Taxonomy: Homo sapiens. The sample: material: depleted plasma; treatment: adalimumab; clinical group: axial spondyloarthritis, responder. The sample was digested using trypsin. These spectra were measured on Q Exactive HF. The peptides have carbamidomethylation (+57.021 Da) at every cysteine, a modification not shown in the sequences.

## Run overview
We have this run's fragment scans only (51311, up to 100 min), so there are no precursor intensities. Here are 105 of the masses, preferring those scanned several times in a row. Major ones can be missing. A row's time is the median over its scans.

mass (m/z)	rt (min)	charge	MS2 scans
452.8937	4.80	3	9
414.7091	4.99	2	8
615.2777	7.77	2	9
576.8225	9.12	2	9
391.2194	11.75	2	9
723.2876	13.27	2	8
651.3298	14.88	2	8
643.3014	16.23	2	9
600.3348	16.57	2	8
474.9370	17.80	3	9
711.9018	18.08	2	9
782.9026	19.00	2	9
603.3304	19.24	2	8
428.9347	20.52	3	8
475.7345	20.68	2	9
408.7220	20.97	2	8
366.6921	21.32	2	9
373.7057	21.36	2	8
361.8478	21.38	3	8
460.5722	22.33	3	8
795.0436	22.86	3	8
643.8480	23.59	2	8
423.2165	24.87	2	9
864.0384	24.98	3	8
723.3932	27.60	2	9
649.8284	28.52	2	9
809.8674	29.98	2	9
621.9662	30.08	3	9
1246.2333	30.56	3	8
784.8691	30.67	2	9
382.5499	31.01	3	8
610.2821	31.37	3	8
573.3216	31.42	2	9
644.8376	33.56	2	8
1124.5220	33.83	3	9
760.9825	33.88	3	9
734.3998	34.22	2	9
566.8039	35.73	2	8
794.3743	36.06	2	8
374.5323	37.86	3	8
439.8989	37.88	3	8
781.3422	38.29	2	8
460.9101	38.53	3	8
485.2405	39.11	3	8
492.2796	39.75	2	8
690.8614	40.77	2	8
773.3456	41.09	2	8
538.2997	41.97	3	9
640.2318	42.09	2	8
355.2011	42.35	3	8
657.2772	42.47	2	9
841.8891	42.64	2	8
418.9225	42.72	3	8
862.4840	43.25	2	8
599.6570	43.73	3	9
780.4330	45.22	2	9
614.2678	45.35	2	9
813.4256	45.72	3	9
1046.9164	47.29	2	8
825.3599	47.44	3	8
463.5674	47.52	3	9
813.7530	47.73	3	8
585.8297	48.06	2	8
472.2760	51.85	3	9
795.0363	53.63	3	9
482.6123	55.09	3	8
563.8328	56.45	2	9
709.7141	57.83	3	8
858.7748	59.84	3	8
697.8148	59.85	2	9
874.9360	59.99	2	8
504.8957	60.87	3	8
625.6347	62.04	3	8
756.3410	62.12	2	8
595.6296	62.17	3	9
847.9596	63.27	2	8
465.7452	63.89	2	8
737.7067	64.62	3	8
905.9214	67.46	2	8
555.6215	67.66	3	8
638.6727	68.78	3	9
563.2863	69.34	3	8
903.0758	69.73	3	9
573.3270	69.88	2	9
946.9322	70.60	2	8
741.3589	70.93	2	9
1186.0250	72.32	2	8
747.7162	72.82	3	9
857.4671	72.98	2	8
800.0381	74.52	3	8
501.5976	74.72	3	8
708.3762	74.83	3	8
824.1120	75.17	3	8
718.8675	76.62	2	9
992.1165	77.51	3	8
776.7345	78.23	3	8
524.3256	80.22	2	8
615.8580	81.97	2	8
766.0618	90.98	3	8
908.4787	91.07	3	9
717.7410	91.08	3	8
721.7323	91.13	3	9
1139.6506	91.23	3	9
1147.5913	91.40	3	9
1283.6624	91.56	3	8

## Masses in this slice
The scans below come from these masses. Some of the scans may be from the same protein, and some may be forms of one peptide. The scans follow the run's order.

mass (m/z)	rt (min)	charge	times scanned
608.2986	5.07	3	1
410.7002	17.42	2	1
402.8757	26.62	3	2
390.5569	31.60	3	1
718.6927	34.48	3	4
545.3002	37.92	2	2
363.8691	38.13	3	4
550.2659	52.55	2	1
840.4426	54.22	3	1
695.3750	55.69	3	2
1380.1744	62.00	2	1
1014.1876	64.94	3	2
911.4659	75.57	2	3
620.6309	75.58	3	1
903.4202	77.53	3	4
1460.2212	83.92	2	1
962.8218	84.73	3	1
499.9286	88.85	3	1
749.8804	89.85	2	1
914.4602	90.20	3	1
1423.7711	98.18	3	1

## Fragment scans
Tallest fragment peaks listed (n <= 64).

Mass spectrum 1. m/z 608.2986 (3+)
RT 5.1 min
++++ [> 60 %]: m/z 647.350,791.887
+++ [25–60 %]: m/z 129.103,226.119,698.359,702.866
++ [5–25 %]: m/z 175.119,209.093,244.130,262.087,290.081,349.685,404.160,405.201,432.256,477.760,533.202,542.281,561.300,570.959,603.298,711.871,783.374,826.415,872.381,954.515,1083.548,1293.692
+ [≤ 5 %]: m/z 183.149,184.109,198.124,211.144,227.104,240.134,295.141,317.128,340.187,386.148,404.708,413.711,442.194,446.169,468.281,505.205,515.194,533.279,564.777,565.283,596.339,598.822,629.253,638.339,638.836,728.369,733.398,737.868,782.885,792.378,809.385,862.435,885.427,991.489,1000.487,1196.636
Leading candidate: KQ(deam)QM(ox)LEWEMAVREK
Probability correct: 0.25
Also possible: KQQM(ox)LEWEMAVREK picked at isotope +1 (confidence 0.05)
Source protein: Spectrin beta chain, non-erythrocytic 2 (SPTBN2, O15020), if the peptide is right
Interpreted peaks for the first candidate: 432.256 -> y3 | 733.398 -> y6 | 862.435 -> y7 | 783.374 -> y12^2+ | 129.103 -> y1-H2O | 240.134 -> b2-H2O

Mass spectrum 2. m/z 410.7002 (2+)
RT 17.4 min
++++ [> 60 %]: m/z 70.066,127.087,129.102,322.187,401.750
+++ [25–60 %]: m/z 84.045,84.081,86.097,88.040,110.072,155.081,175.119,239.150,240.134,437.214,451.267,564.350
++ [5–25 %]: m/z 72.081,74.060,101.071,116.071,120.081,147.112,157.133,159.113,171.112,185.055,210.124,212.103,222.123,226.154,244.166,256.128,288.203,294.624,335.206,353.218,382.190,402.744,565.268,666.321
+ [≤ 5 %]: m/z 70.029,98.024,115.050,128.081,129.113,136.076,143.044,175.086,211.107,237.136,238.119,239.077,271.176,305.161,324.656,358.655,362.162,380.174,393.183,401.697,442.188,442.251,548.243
Leading candidate: GPTQDFR
Probability correct: 0.99
Also possible: none in contention
Source protein: Pregnancy zone protein (PZP, P20742)
Interpreted peaks: 175.119 -> y1 | 322.187 -> y2 | 437.214 -> y3 | 565.268 -> y4 | 666.321 -> y5 | 382.190 -> y6^2+ | 155.081 -> b2 | 256.128 -> b3 | 305.161 -> y2-NH3 | 548.243 -> y4-NH3 | 324.656 -> y5-H2O^2+ | 238.119 -> b3-H2O | 127.087 -> a2 | 401.697 -> precursor-H2O^2+ | 70.066 -> imm P | 74.060 -> imm T | 84.045 -> imm Q-NH3 | 88.040 -> imm D | 101.071 -> imm Q | 120.081 -> imm F | 129.113 -> imm R

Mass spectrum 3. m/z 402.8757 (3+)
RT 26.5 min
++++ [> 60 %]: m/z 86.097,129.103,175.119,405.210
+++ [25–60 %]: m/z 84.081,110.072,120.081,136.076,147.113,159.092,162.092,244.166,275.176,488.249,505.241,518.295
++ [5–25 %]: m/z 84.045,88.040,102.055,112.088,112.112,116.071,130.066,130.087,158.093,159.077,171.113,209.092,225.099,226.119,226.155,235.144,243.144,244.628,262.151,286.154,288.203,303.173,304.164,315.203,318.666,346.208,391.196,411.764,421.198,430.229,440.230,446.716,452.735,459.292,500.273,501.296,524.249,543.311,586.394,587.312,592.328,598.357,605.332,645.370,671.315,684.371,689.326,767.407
Leading candidate: NKFDPSLTQ(deam)R
Probability correct: 0.98
Also possible: none in contention
Source protein: Alpha-2-antiplasmin (SERPINF2, P08697)
Interpreted peaks: 175.119 -> y1 | 304.164 -> y2 | 405.210 -> y3 | 518.295 -> y4 | 605.332 -> y5 | 243.144 -> b2 | 505.241 -> b4 | 689.326 -> b6 | 158.093 -> y1-NH3 | 286.154 -> y2-H2O | 587.312 -> y5-H2O | 684.371 -> y6-H2O | 226.119 -> b2-NH3 | 671.315 -> b6-H2O | 391.196 -> int(KFD) | 488.249 -> int(KFDP) | 84.081 -> imm K-NH3 | 86.097 -> imm L/I | 88.040 -> imm D | 112.088 -> imm R-NH3 | 120.081 -> imm F

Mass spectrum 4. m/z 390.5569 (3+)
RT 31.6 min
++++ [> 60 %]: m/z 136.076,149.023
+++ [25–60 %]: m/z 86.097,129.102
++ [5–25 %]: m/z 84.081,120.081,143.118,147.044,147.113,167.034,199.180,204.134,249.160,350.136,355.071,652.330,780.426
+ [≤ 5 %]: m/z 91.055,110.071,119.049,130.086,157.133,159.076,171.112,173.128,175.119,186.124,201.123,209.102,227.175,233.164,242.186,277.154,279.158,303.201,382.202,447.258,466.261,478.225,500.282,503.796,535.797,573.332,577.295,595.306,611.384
Leading candidate: YLLKGEYVGK
Probability correct: 0.99
Also possible: none in contention
Source protein: Cadherin-5 (CDH5, P33151)
Interpreted peaks: 147.113 -> y1 | 204.134 -> y2 | 303.201 -> y3 | 466.261 -> y4 | 595.306 -> y5 | 652.330 -> y6 | 780.426 -> y7 | 447.258 -> y8^2+ | 503.796 -> y9^2+ | 277.154 -> b2 | 129.102 -> y1-H2O | 130.086 -> y1-NH3 | 186.124 -> y2-H2O | 577.295 -> y5-H2O | 382.202 -> y7-NH3^2+ | 249.160 -> a2 | 199.180 -> int(LL-CO) | 227.175 -> int(LL) | 242.186 -> int(LK) | 350.136 -> int(GEY) | 84.081 -> imm K-NH3 | 86.097 -> imm L/I | 136.076 -> imm Y

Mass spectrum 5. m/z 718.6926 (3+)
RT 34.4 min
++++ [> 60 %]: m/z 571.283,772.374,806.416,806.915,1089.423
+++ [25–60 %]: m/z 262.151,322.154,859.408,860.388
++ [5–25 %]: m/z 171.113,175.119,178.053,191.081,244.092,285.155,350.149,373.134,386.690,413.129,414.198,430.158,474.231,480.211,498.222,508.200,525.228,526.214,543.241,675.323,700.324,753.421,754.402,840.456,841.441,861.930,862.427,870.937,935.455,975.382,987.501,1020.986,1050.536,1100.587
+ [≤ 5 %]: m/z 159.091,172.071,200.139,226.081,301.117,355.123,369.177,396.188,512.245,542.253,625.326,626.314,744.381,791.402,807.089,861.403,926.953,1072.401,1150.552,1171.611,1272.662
Leading candidate: LGNQ(deam)EPGGQTALKSPPGVCSR
Probability correct: 0.98
Also possible: none in contention
Source protein: Alpha-2-antiplasmin (SERPINF2, P08697)
Interpreted peaks: 175.119 -> y1 | 262.151 -> y2 | 675.323 -> y6 | 772.374 -> y7 | 386.690 -> y7^2+ | 859.408 -> y8 | 987.501 -> y9 | 1100.587 -> y10 | 1272.662 -> y12 | 806.416 -> y16^2+ | 870.937 -> y17^2+ | 935.455 -> y18^2+ | 1020.986 -> y20^2+ | 171.113 -> b2 | 285.155 -> b3 | 414.198 -> b4 | 543.241 -> b5 | 861.930 -> y17-H2O^2+ | 862.427 -> y17-NH3^2+ | 926.953 -> y18-NH3^2+ | 396.188 -> b4-H2O | 525.228 -> b5-H2O | 526.214 -> b5-NH3 | 172.071 -> int(GN) | 244.092 -> int(NQ(deam)) | 355.123 -> int(NQ(deam)E-H2O) | 373.134 -> int(NQ(deam)E) | 430.158 -> int(GNQ(deam)E) | 512.245 -> int(PGGQTA) | 806.915 -> y16^2+ iso1

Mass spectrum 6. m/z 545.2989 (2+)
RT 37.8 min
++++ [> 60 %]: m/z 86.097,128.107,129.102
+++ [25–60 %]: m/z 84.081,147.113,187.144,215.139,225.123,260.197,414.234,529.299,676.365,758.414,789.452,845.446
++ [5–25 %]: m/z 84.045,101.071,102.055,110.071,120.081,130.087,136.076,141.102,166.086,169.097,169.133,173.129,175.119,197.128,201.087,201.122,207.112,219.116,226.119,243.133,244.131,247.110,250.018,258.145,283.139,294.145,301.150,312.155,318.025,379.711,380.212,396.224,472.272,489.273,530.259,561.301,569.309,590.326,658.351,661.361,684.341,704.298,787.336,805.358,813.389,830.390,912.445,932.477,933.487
Leading candidate: GDKLFGPDLK
Probability correct: 0.99
Also possible: none in contention
Source protein: Alpha-2-antiplasmin (SERPINF2, P08697)
Interpreted peaks: 147.113 -> y1 | 260.197 -> y2 | 472.272 -> y4 | 529.299 -> y5 | 676.365 -> y6 | 789.452 -> y7 | 301.150 -> b3 | 414.234 -> b4 | 561.301 -> b5 | 129.102 -> y1-H2O | 130.087 -> y1-NH3 | 658.351 -> y6-H2O | 283.139 -> b3-H2O | 396.224 -> b4-H2O | 84.081 -> imm K-NH3 | 86.097 -> imm L/I | 120.081 -> imm F

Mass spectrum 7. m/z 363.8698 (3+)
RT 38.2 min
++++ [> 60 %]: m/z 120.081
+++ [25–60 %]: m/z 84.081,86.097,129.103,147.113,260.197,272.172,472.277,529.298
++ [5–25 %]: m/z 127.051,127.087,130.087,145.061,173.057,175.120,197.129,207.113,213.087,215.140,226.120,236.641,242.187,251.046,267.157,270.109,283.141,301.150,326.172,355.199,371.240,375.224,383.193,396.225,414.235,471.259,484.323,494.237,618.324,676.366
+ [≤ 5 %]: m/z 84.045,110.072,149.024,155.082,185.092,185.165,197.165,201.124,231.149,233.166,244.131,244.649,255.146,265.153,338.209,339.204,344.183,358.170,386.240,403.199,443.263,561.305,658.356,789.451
Same neutral mass as scan 6, at another charge and at about the same time. Shared peaks include scan 6's b4, b5, y1, y2, y4, y5, y6 and y7.
Leading candidate: GDKLFGPDLK
Probability correct: 0.99
Also possible: none in contention
Source protein: Alpha-2-antiplasmin (SERPINF2, P08697)
Interpreted peaks: 147.113 -> y1 | 260.197 -> y2 | 375.224 -> y3 | 472.277 -> y4 | 236.641 -> y4^2+ | 529.298 -> y5 | 265.153 -> y5^2+ | 676.366 -> y6 | 789.451 -> y7 | 173.057 -> b2 | 301.150 -> b3 | 414.235 -> b4 | 561.305 -> b5 | 618.324 -> b6 | 129.103 -> y1-H2O | 130.087 -> y1-NH3 | 242.187 -> y2-H2O | 658.356 -> y6-H2O | 283.141 -> b3-H2O | 396.225 -> b4-H2O | 145.061 -> a2 | 386.240 -> a4 | 127.087 -> int(GP-CO) | 155.082 -> int(GP) | 185.092 -> int(PD-CO) | 213.087 -> int(PD) | 244.131 -> int(DK) | 270.109 -> int(GPD) | 326.172 -> int(PDL) | 383.193 -> int(GPDL) | 84.081 -> imm K-NH3 | 86.097 -> imm L/I | 120.081 -> imm F

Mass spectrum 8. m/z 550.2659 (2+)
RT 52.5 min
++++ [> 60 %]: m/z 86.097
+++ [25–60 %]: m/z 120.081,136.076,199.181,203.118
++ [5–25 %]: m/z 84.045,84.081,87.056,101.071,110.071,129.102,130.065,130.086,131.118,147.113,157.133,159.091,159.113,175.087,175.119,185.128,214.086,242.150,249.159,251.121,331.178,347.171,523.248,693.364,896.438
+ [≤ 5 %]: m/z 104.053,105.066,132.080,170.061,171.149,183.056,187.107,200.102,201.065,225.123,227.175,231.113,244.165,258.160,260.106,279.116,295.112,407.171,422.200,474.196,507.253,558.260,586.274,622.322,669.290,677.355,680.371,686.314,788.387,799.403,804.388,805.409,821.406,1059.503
Leading candidate: FMQAVTGW(diox)K
Probability correct: 0.75
Also possible: none in contention
Source protein: Angiotensinogen (AGT, P01019), if the peptide is right
Interpreted peaks: 147.113 -> y1 | 422.200 -> y3 | 523.248 -> y4 | 622.322 -> y5 | 693.364 -> y6 | 821.406 -> y7 | 279.116 -> b2 | 407.171 -> b3 | 129.102 -> y1-H2O | 130.086 -> y1-NH3 | 347.171 -> y2-H2O | 804.388 -> y7-NH3 | 251.121 -> a2 | 84.045 -> imm Q-NH3 | 84.081 -> imm K-NH3 | 101.071 -> imm Q | 104.053 -> imm M | 120.081 -> imm F | 159.091 -> imm W

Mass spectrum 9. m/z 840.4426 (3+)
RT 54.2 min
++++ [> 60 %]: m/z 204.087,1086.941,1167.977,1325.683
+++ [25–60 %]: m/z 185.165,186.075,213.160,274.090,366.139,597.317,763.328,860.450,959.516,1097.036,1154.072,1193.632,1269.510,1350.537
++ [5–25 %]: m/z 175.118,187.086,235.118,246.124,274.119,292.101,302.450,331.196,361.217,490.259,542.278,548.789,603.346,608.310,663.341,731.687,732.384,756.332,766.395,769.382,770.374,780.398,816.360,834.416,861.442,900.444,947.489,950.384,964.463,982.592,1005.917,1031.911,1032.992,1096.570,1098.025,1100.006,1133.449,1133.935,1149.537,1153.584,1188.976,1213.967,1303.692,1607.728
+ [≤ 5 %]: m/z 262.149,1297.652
Leading candidate: WVNSHLARVTCRVGDLYSDLR picked at isotope +2
Probability correct: 0.15
Also possible: LRFWNLEFESQSFLYRQVR picked at isotope +1 (confidence 0.15)
Source protein: Spectrin beta chain, non-erythrocytic 2 (SPTBN2, O15020), if the peptide is right
Interpreted peaks for the first candidate: 175.118 -> y1 | 490.259 -> y4 | 766.395 -> y6 | 1193.632 -> y10 | 597.317 -> y10^2+ | 947.489 -> y16^2+ | 732.384 -> b12-NH3^2+

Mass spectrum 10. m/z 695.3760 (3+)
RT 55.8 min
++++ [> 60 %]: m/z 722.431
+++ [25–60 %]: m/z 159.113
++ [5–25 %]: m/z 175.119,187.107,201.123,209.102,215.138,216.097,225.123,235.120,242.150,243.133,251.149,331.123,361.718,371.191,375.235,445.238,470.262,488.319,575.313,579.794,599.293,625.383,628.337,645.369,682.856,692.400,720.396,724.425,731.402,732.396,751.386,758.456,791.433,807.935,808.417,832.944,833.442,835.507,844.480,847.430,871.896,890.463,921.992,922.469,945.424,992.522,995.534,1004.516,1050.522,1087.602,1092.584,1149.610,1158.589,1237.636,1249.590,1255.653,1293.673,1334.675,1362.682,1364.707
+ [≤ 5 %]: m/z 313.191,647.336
Leading candidate: LQQ(deam)VLHAGSGPCLPHLLSR
Probability correct: 0.95
Also possible: none in contention
Source protein: Alpha-2-antiplasmin (SERPINF2, P08697)
Interpreted peaks: 175.119 -> y1 | 375.235 -> y3 | 488.319 -> y4 | 625.383 -> y5 | 313.191 -> y5^2+ | 722.431 -> y6 | 361.718 -> y6^2+ | 835.507 -> y7 | 995.534 -> y8 | 1092.584 -> y9 | 1149.610 -> y10 | 575.313 -> y10^2+ | 1293.673 -> y12 | 647.336 -> y12^2+ | 1364.707 -> y13 | 682.856 -> y13^2+ | 751.386 -> y14^2+ | 807.935 -> y15^2+ | 921.992 -> y17^2+ | 242.150 -> b2 | 371.191 -> b3 | 470.262 -> b4 | 720.396 -> b6 | 791.433 -> b7 | 992.522 -> b10 | 1249.590 -> b12 | 1362.682 -> b13 | 225.123 -> b2-NH3 | 201.123 -> int(LS) | 209.102 -> int(HA) | 216.097 -> int(AGS) | 235.120 -> int(PH) | 251.149 -> int(LH)

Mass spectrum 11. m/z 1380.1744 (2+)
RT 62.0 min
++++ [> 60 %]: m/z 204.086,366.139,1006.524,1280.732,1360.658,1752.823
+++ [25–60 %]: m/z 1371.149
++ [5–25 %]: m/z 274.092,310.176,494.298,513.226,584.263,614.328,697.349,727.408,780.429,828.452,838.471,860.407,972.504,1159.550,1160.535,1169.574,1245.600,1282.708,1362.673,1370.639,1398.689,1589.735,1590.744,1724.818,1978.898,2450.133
Leading candidate: unknown

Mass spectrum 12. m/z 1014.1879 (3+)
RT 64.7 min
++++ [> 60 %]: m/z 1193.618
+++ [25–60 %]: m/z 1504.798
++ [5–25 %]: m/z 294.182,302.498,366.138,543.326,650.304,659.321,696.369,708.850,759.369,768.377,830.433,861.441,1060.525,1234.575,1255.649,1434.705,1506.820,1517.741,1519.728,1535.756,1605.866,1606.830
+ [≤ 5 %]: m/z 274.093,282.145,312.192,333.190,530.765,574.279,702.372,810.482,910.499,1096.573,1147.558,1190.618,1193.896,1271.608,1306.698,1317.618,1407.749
Leading candidate: MPDASLTSSVLSGASLTDSTSSATLSIPDVK picked at isotope +2
Probability correct: 0.25
Also possible: none in contention
Source protein: Protein piccolo (PCLO, Q9Y6V0), if the peptide is right
Interpreted peaks: 861.441 -> y17^2+ | 1317.618 -> b14 | 1517.741 -> b16

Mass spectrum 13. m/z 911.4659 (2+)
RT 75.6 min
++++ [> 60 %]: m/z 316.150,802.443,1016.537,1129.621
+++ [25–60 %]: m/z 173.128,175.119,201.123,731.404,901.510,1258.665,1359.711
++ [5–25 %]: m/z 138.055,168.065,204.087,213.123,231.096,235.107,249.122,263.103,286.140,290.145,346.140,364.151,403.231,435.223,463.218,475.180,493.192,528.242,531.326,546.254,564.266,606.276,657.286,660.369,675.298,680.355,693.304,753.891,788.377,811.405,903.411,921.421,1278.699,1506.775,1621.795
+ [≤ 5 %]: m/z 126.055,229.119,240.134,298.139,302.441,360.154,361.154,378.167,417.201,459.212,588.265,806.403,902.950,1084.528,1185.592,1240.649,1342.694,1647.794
Leading candidate: SLDFTELDVAAEKIDR
Probability correct: 0.99
Also possible: none in contention
Source protein: Angiotensinogen (AGT, P01019)
Interpreted peaks: 175.119 -> y1 | 290.145 -> y2 | 403.231 -> y3 | 531.326 -> y4 | 660.369 -> y5 | 731.404 -> y6 | 802.443 -> y7 | 901.510 -> y8 | 1016.537 -> y9 | 1129.621 -> y10 | 1258.665 -> y11 | 1359.711 -> y12 | 680.355 -> y12^2+ | 1506.775 -> y13 | 753.891 -> y13^2+ | 1621.795 -> y14 | 811.405 -> y14^2+ | 201.123 -> b2 | 316.150 -> b3 | 463.218 -> b4 | 564.266 -> b5 | 693.304 -> b6 | 921.421 -> b8 | 1647.794 -> b15 | 1240.649 -> y11-H2O | 1342.694 -> y12-NH3 | 298.139 -> b3-H2O | 546.254 -> b5-H2O | 675.298 -> b6-H2O | 788.377 -> b7-H2O | 903.411 -> b8-H2O | 173.128 -> a2 | 435.223 -> a4 | 902.950 -> precursor-NH3^2+ | 229.119 -> int(LD) | 231.096 -> int(TE) | 235.107 -> int(DF-CO) | 249.122 -> int(FT) | 263.103 -> int(DF) | 286.140 -> int(DVA) | 346.140 -> int(DFT-H2O) | 360.154 -> int(FTE-H2O) | 364.151 -> int(DFT) | 378.167 -> int(FTE) | 493.192 -> int(DFTE)

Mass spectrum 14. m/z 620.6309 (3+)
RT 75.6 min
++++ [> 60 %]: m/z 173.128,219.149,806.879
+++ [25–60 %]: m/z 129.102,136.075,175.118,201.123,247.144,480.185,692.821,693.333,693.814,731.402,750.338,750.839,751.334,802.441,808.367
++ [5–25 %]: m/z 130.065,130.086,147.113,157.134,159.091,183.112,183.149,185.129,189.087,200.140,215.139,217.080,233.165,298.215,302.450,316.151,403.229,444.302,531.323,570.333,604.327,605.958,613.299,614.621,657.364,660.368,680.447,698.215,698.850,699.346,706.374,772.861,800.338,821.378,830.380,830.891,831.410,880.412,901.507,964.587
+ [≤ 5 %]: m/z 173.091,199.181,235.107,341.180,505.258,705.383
Against scan 13, this peptide measures about 37.95 Da heavier. Recurring here: that scan's b3, y1, y3, y4, y5, y6, y7 and y8. Moved by the same mass, divided by the ion's charge: that scan's y13^2+ to 772.861, y14^2+ to 830.380.
Leading candidate: SLDFTELDVAAEKIDR plus a potassium ion in place of a proton (+37.956 Da), site not determined
Probability correct: 0.90
Also possible: none in contention
Source protein: Angiotensinogen (AGT, P01019)
Interpreted peaks: 175.118 -> y1 | 403.229 -> y3 | 531.323 -> y4 | 660.368 -> y5 | 731.402 -> y6 | 802.441 -> y7 | 901.507 -> y8 | 772.861 -> y13^2+ | 830.380 -> y14^2+ | 201.123 -> b2 | 316.151 -> b3 | 821.378 -> y14-H2O^2+ | 183.112 -> b2-H2O | 173.128 -> a2 | 614.621 -> precursor-H2O^3+

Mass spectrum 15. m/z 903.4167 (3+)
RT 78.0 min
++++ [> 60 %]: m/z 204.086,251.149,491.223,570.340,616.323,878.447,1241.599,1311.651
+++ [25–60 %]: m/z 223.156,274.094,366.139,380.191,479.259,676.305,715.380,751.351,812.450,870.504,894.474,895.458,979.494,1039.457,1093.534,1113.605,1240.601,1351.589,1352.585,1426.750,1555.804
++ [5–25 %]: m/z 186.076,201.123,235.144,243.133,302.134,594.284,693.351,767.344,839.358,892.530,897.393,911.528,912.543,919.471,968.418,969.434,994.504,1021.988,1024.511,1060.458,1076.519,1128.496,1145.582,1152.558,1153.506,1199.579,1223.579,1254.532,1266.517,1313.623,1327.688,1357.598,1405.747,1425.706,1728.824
Leading candidate: unidentified

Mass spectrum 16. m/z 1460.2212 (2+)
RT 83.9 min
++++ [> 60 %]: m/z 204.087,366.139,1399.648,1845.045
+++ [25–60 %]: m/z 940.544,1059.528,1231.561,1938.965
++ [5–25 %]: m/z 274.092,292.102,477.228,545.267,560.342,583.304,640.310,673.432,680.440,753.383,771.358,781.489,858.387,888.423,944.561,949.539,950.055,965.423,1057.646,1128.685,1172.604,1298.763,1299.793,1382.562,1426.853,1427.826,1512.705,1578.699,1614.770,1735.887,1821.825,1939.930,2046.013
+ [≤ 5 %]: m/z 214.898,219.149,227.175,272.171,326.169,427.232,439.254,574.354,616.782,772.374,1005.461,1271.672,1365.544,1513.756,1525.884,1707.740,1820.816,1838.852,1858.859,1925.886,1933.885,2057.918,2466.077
Leading candidate: QPFVQGLALYT(O-HexNAc2Hex2NeuAc1)PVVLPR
Probability correct: 0.90
Also possible: none in contention
Source protein: Angiotensinogen (AGT, P01019)
Interpreted peaks: 272.171 -> y2 | 680.440 -> y6 | 781.489 -> y7 | 944.561 -> y8 | 1057.646 -> y9 | 1128.685 -> y10 | 1298.763 -> y12 | 1426.853 -> y13 | 1525.884 -> y14 | 640.310 -> b6-NH3 | 753.383 -> b7-NH3 | 204.087 -> HexNAc | 274.092 -> NeuAc-H2O | 292.102 -> NeuAc | 366.139 -> HexHexNAc | 949.539 -> Y0^2+

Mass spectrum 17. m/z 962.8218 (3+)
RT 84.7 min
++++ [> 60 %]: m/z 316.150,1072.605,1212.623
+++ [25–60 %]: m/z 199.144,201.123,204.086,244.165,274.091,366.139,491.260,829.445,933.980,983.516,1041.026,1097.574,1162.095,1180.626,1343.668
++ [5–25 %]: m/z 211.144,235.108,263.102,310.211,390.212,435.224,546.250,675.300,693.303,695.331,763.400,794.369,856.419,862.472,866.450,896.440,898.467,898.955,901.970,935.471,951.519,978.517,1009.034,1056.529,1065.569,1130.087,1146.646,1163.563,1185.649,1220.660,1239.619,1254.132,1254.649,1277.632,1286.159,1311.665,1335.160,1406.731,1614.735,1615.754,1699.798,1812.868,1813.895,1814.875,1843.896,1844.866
Against scan 13, the neutral mass is about 1064.53 Da heavier. The peaks in common include that scan's b2, b3 and b6. Moved by the same mass, divided by the ion's charge: that scan's y1 to 1239.619 (y10 here), y12^2+ to 1212.623 (y21^2+ here), y13^2+ to 1286.159 (y22^2+ here), y14^2+ to 1343.668 (y23^2+ here).
Leading candidate: SLDFTELDVAAEKIDRFM(ox)QAVTGWK
Probability correct: 0.90
Also possible: none in contention
Source protein: Angiotensinogen (AGT, P01019)
Interpreted peaks: 390.212 -> y3 | 491.260 -> y4 | 1239.619 -> y10 | 898.467 -> y15^2+ | 933.980 -> y16^2+ | 983.516 -> y17^2+ | 1041.026 -> y18^2+ | 1097.574 -> y19^2+ | 1162.095 -> y20^2+ | 1212.623 -> y21^2+ | 1286.159 -> y22^2+ | 1343.668 -> y23^2+ | 201.123 -> b2 | 316.150 -> b3 | 693.303 -> b6 | 1277.632 -> b23^2+ | 951.519 -> y17-CH4SO^2+ | 1009.034 -> y18-CH4SO^2+ | 1065.569 -> y19-CH4SO^2+ | 1130.087 -> y20-CH4SO^2+ | 1311.665 -> y23-CH4SO^2+ | 1335.160 -> y23-NH3^2+ | 546.250 -> b5-H2O | 675.300 -> b6-H2O | 235.108 -> int(DF-CO) | 263.102 -> int(DF)

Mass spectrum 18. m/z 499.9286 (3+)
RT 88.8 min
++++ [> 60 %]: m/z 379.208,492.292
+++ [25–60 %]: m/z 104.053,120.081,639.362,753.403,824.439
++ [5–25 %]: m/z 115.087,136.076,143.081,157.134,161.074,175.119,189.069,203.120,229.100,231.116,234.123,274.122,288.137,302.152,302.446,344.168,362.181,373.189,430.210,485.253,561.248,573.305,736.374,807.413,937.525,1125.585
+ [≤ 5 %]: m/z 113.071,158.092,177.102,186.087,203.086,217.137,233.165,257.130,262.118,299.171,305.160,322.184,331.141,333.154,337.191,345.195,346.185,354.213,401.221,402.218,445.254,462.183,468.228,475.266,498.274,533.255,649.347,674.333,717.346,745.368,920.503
Leading candidate: AAMVGMLANFLGFR
Probability correct: 0.99
Also possible: none in contention
Source protein: Angiotensinogen (AGT, P01019)
Interpreted peaks: 175.119 -> y1 | 322.184 -> y2 | 379.208 -> y3 | 492.292 -> y4 | 639.362 -> y5 | 753.403 -> y6 | 824.439 -> y7 | 937.525 -> y8 | 1125.585 -> y10 | 143.081 -> b2 | 274.122 -> b3 | 373.189 -> b4 | 430.210 -> b5 | 561.248 -> b6 | 674.333 -> b7 | 745.368 -> b8 | 158.092 -> y1-NH3 | 305.160 -> y2-NH3 | 362.181 -> y3-NH3 | 475.266 -> y4-NH3 | 736.374 -> y6-NH3 | 807.413 -> y7-NH3 | 920.503 -> y8-NH3 | 115.087 -> a2 | 345.195 -> a4 | 402.218 -> a5 | 533.255 -> a6 | 161.074 -> int(GM-CO) | 186.087 -> int(AN) | 189.069 -> int(GM) | 203.086 -> int(AM) | 203.120 -> int(MV-CO) | 231.116 -> int(MV) | 234.123 -> int(NF-CO) | 262.118 -> int(NF) | 288.137 -> int(MVG) | 299.171 -> int(LAN) | 302.152 -> int(AMV) | 333.154 -> int(ANF) | 401.221 -> int(VGML) | 104.053 -> imm M | 120.081 -> imm F

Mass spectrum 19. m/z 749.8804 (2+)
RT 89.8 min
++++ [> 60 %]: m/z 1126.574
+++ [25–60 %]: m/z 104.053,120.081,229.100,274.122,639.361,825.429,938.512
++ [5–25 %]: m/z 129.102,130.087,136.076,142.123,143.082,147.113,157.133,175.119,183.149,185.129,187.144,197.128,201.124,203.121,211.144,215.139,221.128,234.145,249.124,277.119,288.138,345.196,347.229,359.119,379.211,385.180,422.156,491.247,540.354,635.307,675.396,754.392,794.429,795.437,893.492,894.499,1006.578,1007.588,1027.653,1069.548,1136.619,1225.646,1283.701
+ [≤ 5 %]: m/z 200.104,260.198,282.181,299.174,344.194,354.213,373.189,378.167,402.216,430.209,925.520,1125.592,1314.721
Relative to scan 18, the neutral mass is about 0.98 Da heavier. Shared peaks include scan 18's b2, b3, b4, b5, y1, y3 and y5. Shifted by that mass: scan 18's y6 to 754.392, y7 to 825.429, y8 to 938.512, y10 to 1126.574.
Leading candidate: AAMVGMLAN(deam)FLGFR
Probability correct: 0.99
Also possible: none in contention
Source protein: Angiotensinogen (AGT, P01019)
Interpreted peaks: 175.119 -> y1 | 379.211 -> y3 | 639.361 -> y5 | 754.392 -> y6 | 825.429 -> y7 | 938.512 -> y8 | 1069.548 -> y9 | 1126.574 -> y10 | 1225.646 -> y11 | 143.082 -> b2 | 274.122 -> b3 | 373.189 -> b4 | 430.209 -> b5 | 345.196 -> a4 | 402.216 -> a5 | 157.133 -> int(LA-CO) | 185.129 -> int(LA) | 288.138 -> int(MVG) | 104.053 -> imm M | 120.081 -> imm F

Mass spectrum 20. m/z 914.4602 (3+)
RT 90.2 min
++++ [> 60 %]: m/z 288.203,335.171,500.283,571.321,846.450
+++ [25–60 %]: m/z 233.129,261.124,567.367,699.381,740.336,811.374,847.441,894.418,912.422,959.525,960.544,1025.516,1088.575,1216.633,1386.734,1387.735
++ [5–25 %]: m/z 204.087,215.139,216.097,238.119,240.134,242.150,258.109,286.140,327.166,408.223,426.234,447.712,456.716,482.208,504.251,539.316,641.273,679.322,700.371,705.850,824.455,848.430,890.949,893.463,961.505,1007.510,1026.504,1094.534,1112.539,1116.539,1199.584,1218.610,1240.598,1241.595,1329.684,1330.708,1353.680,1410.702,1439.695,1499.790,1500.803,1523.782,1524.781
Leading candidate: HQM(ox)DLVATLSQLGLQ(deam)ELFQAPDLR picked at isotope +1
Probability correct: 0.90
Also possible: none in contention
Source protein: Alpha-2-antiplasmin (SERPINF2, P08697)
Interpreted peaks: 288.203 -> y2 | 500.283 -> y4 | 571.321 -> y5 | 699.381 -> y6 | 846.450 -> y7 | 959.525 -> y8 | 1088.575 -> y9 | 1330.708 -> y11 | 1387.735 -> y12 | 1500.803 -> y13 | 641.273 -> b5 | 740.336 -> b6 | 811.374 -> b7 | 912.422 -> b8 | 456.716 -> b8^2+ | 1025.516 -> b9 | 1112.539 -> b10 | 1240.598 -> b11 | 1353.680 -> b12 | 1410.702 -> b13 | 705.850 -> b13^2+ | 1523.782 -> b14 | 848.430 -> b8-CH4SO | 894.418 -> b8-H2O | 447.712 -> b8-H2O^2+ | 961.505 -> b9-CH4SO | 1007.510 -> b9-H2O | 504.251 -> b9-H2O^2+ | 1094.534 -> b10-H2O | 1218.610 -> b22-NH3^2+ | 215.139 -> int(TL) | 216.097 -> int(SQ) | 242.150 -> int(QL) | 1241.595 -> b11 iso1 | 1524.781 -> b14 iso1

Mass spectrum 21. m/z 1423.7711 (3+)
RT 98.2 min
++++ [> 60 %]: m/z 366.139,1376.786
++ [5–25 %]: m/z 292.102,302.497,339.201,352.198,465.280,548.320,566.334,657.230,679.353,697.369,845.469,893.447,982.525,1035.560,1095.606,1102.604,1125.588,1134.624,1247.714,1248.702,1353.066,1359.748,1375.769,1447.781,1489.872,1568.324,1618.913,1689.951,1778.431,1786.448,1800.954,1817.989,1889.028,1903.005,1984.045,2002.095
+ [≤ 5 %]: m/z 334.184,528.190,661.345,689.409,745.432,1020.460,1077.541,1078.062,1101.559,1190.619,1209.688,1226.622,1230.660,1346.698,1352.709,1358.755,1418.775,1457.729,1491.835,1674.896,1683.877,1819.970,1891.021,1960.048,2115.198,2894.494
Leading candidate: TIHLTMPQLVLQGSYDLQDLLAQAELPAILHTELNLQK picked at isotope +1
Probability correct: 0.70
Also possible: TIHLTMPQLVLQGSYDLQ(deam)DLLAQAELPAILHTELNLQK (confidence 0.15)
Source protein: Angiotensinogen (AGT, P01019), if the peptide is right
Interpreted peaks for the first candidate: 845.469 -> y7 | 982.525 -> y8 | 1095.606 -> y9 | 548.320 -> y9^2+ | 1376.786 -> y12 | 1489.872 -> y13 | 745.432 -> y13^2+ | 1618.913 -> y14 | 1689.951 -> y15 | 1817.989 -> y16 | 1889.028 -> y17 | 2002.095 -> y18 | 2115.198 -> y19 | 1418.775 -> y25^2+ | 1786.448 -> y32^2+ | 352.198 -> b3 | 465.280 -> b4 | 566.334 -> b5 | 697.369 -> b6 | 1035.560 -> b9 | 1134.624 -> b10 | 1247.714 -> b11 | 1375.769 -> b12 | 1077.541 -> b19^2+ | 1190.619 -> b21^2+ | 1359.748 -> y12-NH3 | 1800.954 -> y16-NH3 | 334.184 -> b3-H2O | 679.353 -> b6-H2O | 1358.755 -> b12-NH3 | 1125.588 -> b20-NH3^2+ | 339.201 -> int(PQL)

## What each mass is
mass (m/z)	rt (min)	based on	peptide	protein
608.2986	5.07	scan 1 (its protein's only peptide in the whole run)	KQ(deam)QM(ox)LEWEMAVREK (only a guess)	SPTBN2, if the peptide is right (rests on one peptide)
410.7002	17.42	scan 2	GPTQDFR	PZP
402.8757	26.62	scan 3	NKFDPSLTQ(deam)R	SERPINF2
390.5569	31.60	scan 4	YLLKGEYVGK	CDH5
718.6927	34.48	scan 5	LGNQ(deam)EPGGQTALKSPPGVCSR	SERPINF2
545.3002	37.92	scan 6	GDKLFGPDLK	SERPINF2
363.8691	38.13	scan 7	GDKLFGPDLK	SERPINF2
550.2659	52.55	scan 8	FMQAVTGW(diox)K (uncertain)	AGT, if the peptide is right
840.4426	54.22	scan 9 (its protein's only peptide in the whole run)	WVNSHLARVTCRVGDLYSDLR picked at isotope +2 (only a guess)	SPTBN2, if the peptide is right (rests on one peptide)
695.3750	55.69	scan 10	LQQ(deam)VLHAGSGPCLPHLLSR	SERPINF2
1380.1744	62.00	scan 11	unknown	-
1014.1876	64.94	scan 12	MPDASLTSSVLSGASLTDSTSSATLSIPDVK picked at isotope +2 (only a guess)	PCLO, if the peptide is right
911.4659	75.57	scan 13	SLDFTELDVAAEKIDR	AGT
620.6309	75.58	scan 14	SLDFTELDVAAEKIDR with a potassium ion in place of a proton (+37.956 Da); the site is not settled	AGT
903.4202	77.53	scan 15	unknown	-
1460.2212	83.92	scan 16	QPFVQGLALYT(O-HexNAc2Hex2NeuAc1)PVVLPR	AGT
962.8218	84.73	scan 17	SLDFTELDVAAEKIDRFM(ox)QAVTGWK	AGT
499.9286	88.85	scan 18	AAMVGMLANFLGFR	AGT
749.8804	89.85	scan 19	AAMVGMLAN(deam)FLGFR	AGT
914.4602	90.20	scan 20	HQM(ox)DLVATLSQLGLQ(deam)ELFQAPDLR picked at isotope +1	SERPINF2
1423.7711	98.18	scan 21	TIHLTMPQLVLQGSYDLQDLLAQAELPAILHTELNLQK picked at isotope +1 (uncertain)	AGT, if the peptide is right

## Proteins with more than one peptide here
- Scans 3, 5, 6, 7, 10 and 20: 5 peptides of Alpha-2-antiplasmin (SERPINF2, P08697). These scans cover residues 52-72, 132-150, 243-252, 343-366 and 466-475 of its 491 residues.
- Scans 13, 14, 16, 17, 18 and 19: 4 peptides of Angiotensinogen (AGT, P01019). These scans cover residues 94-107 and 212-253 of its 476 residues. Scans 8 and 21 may belong here too.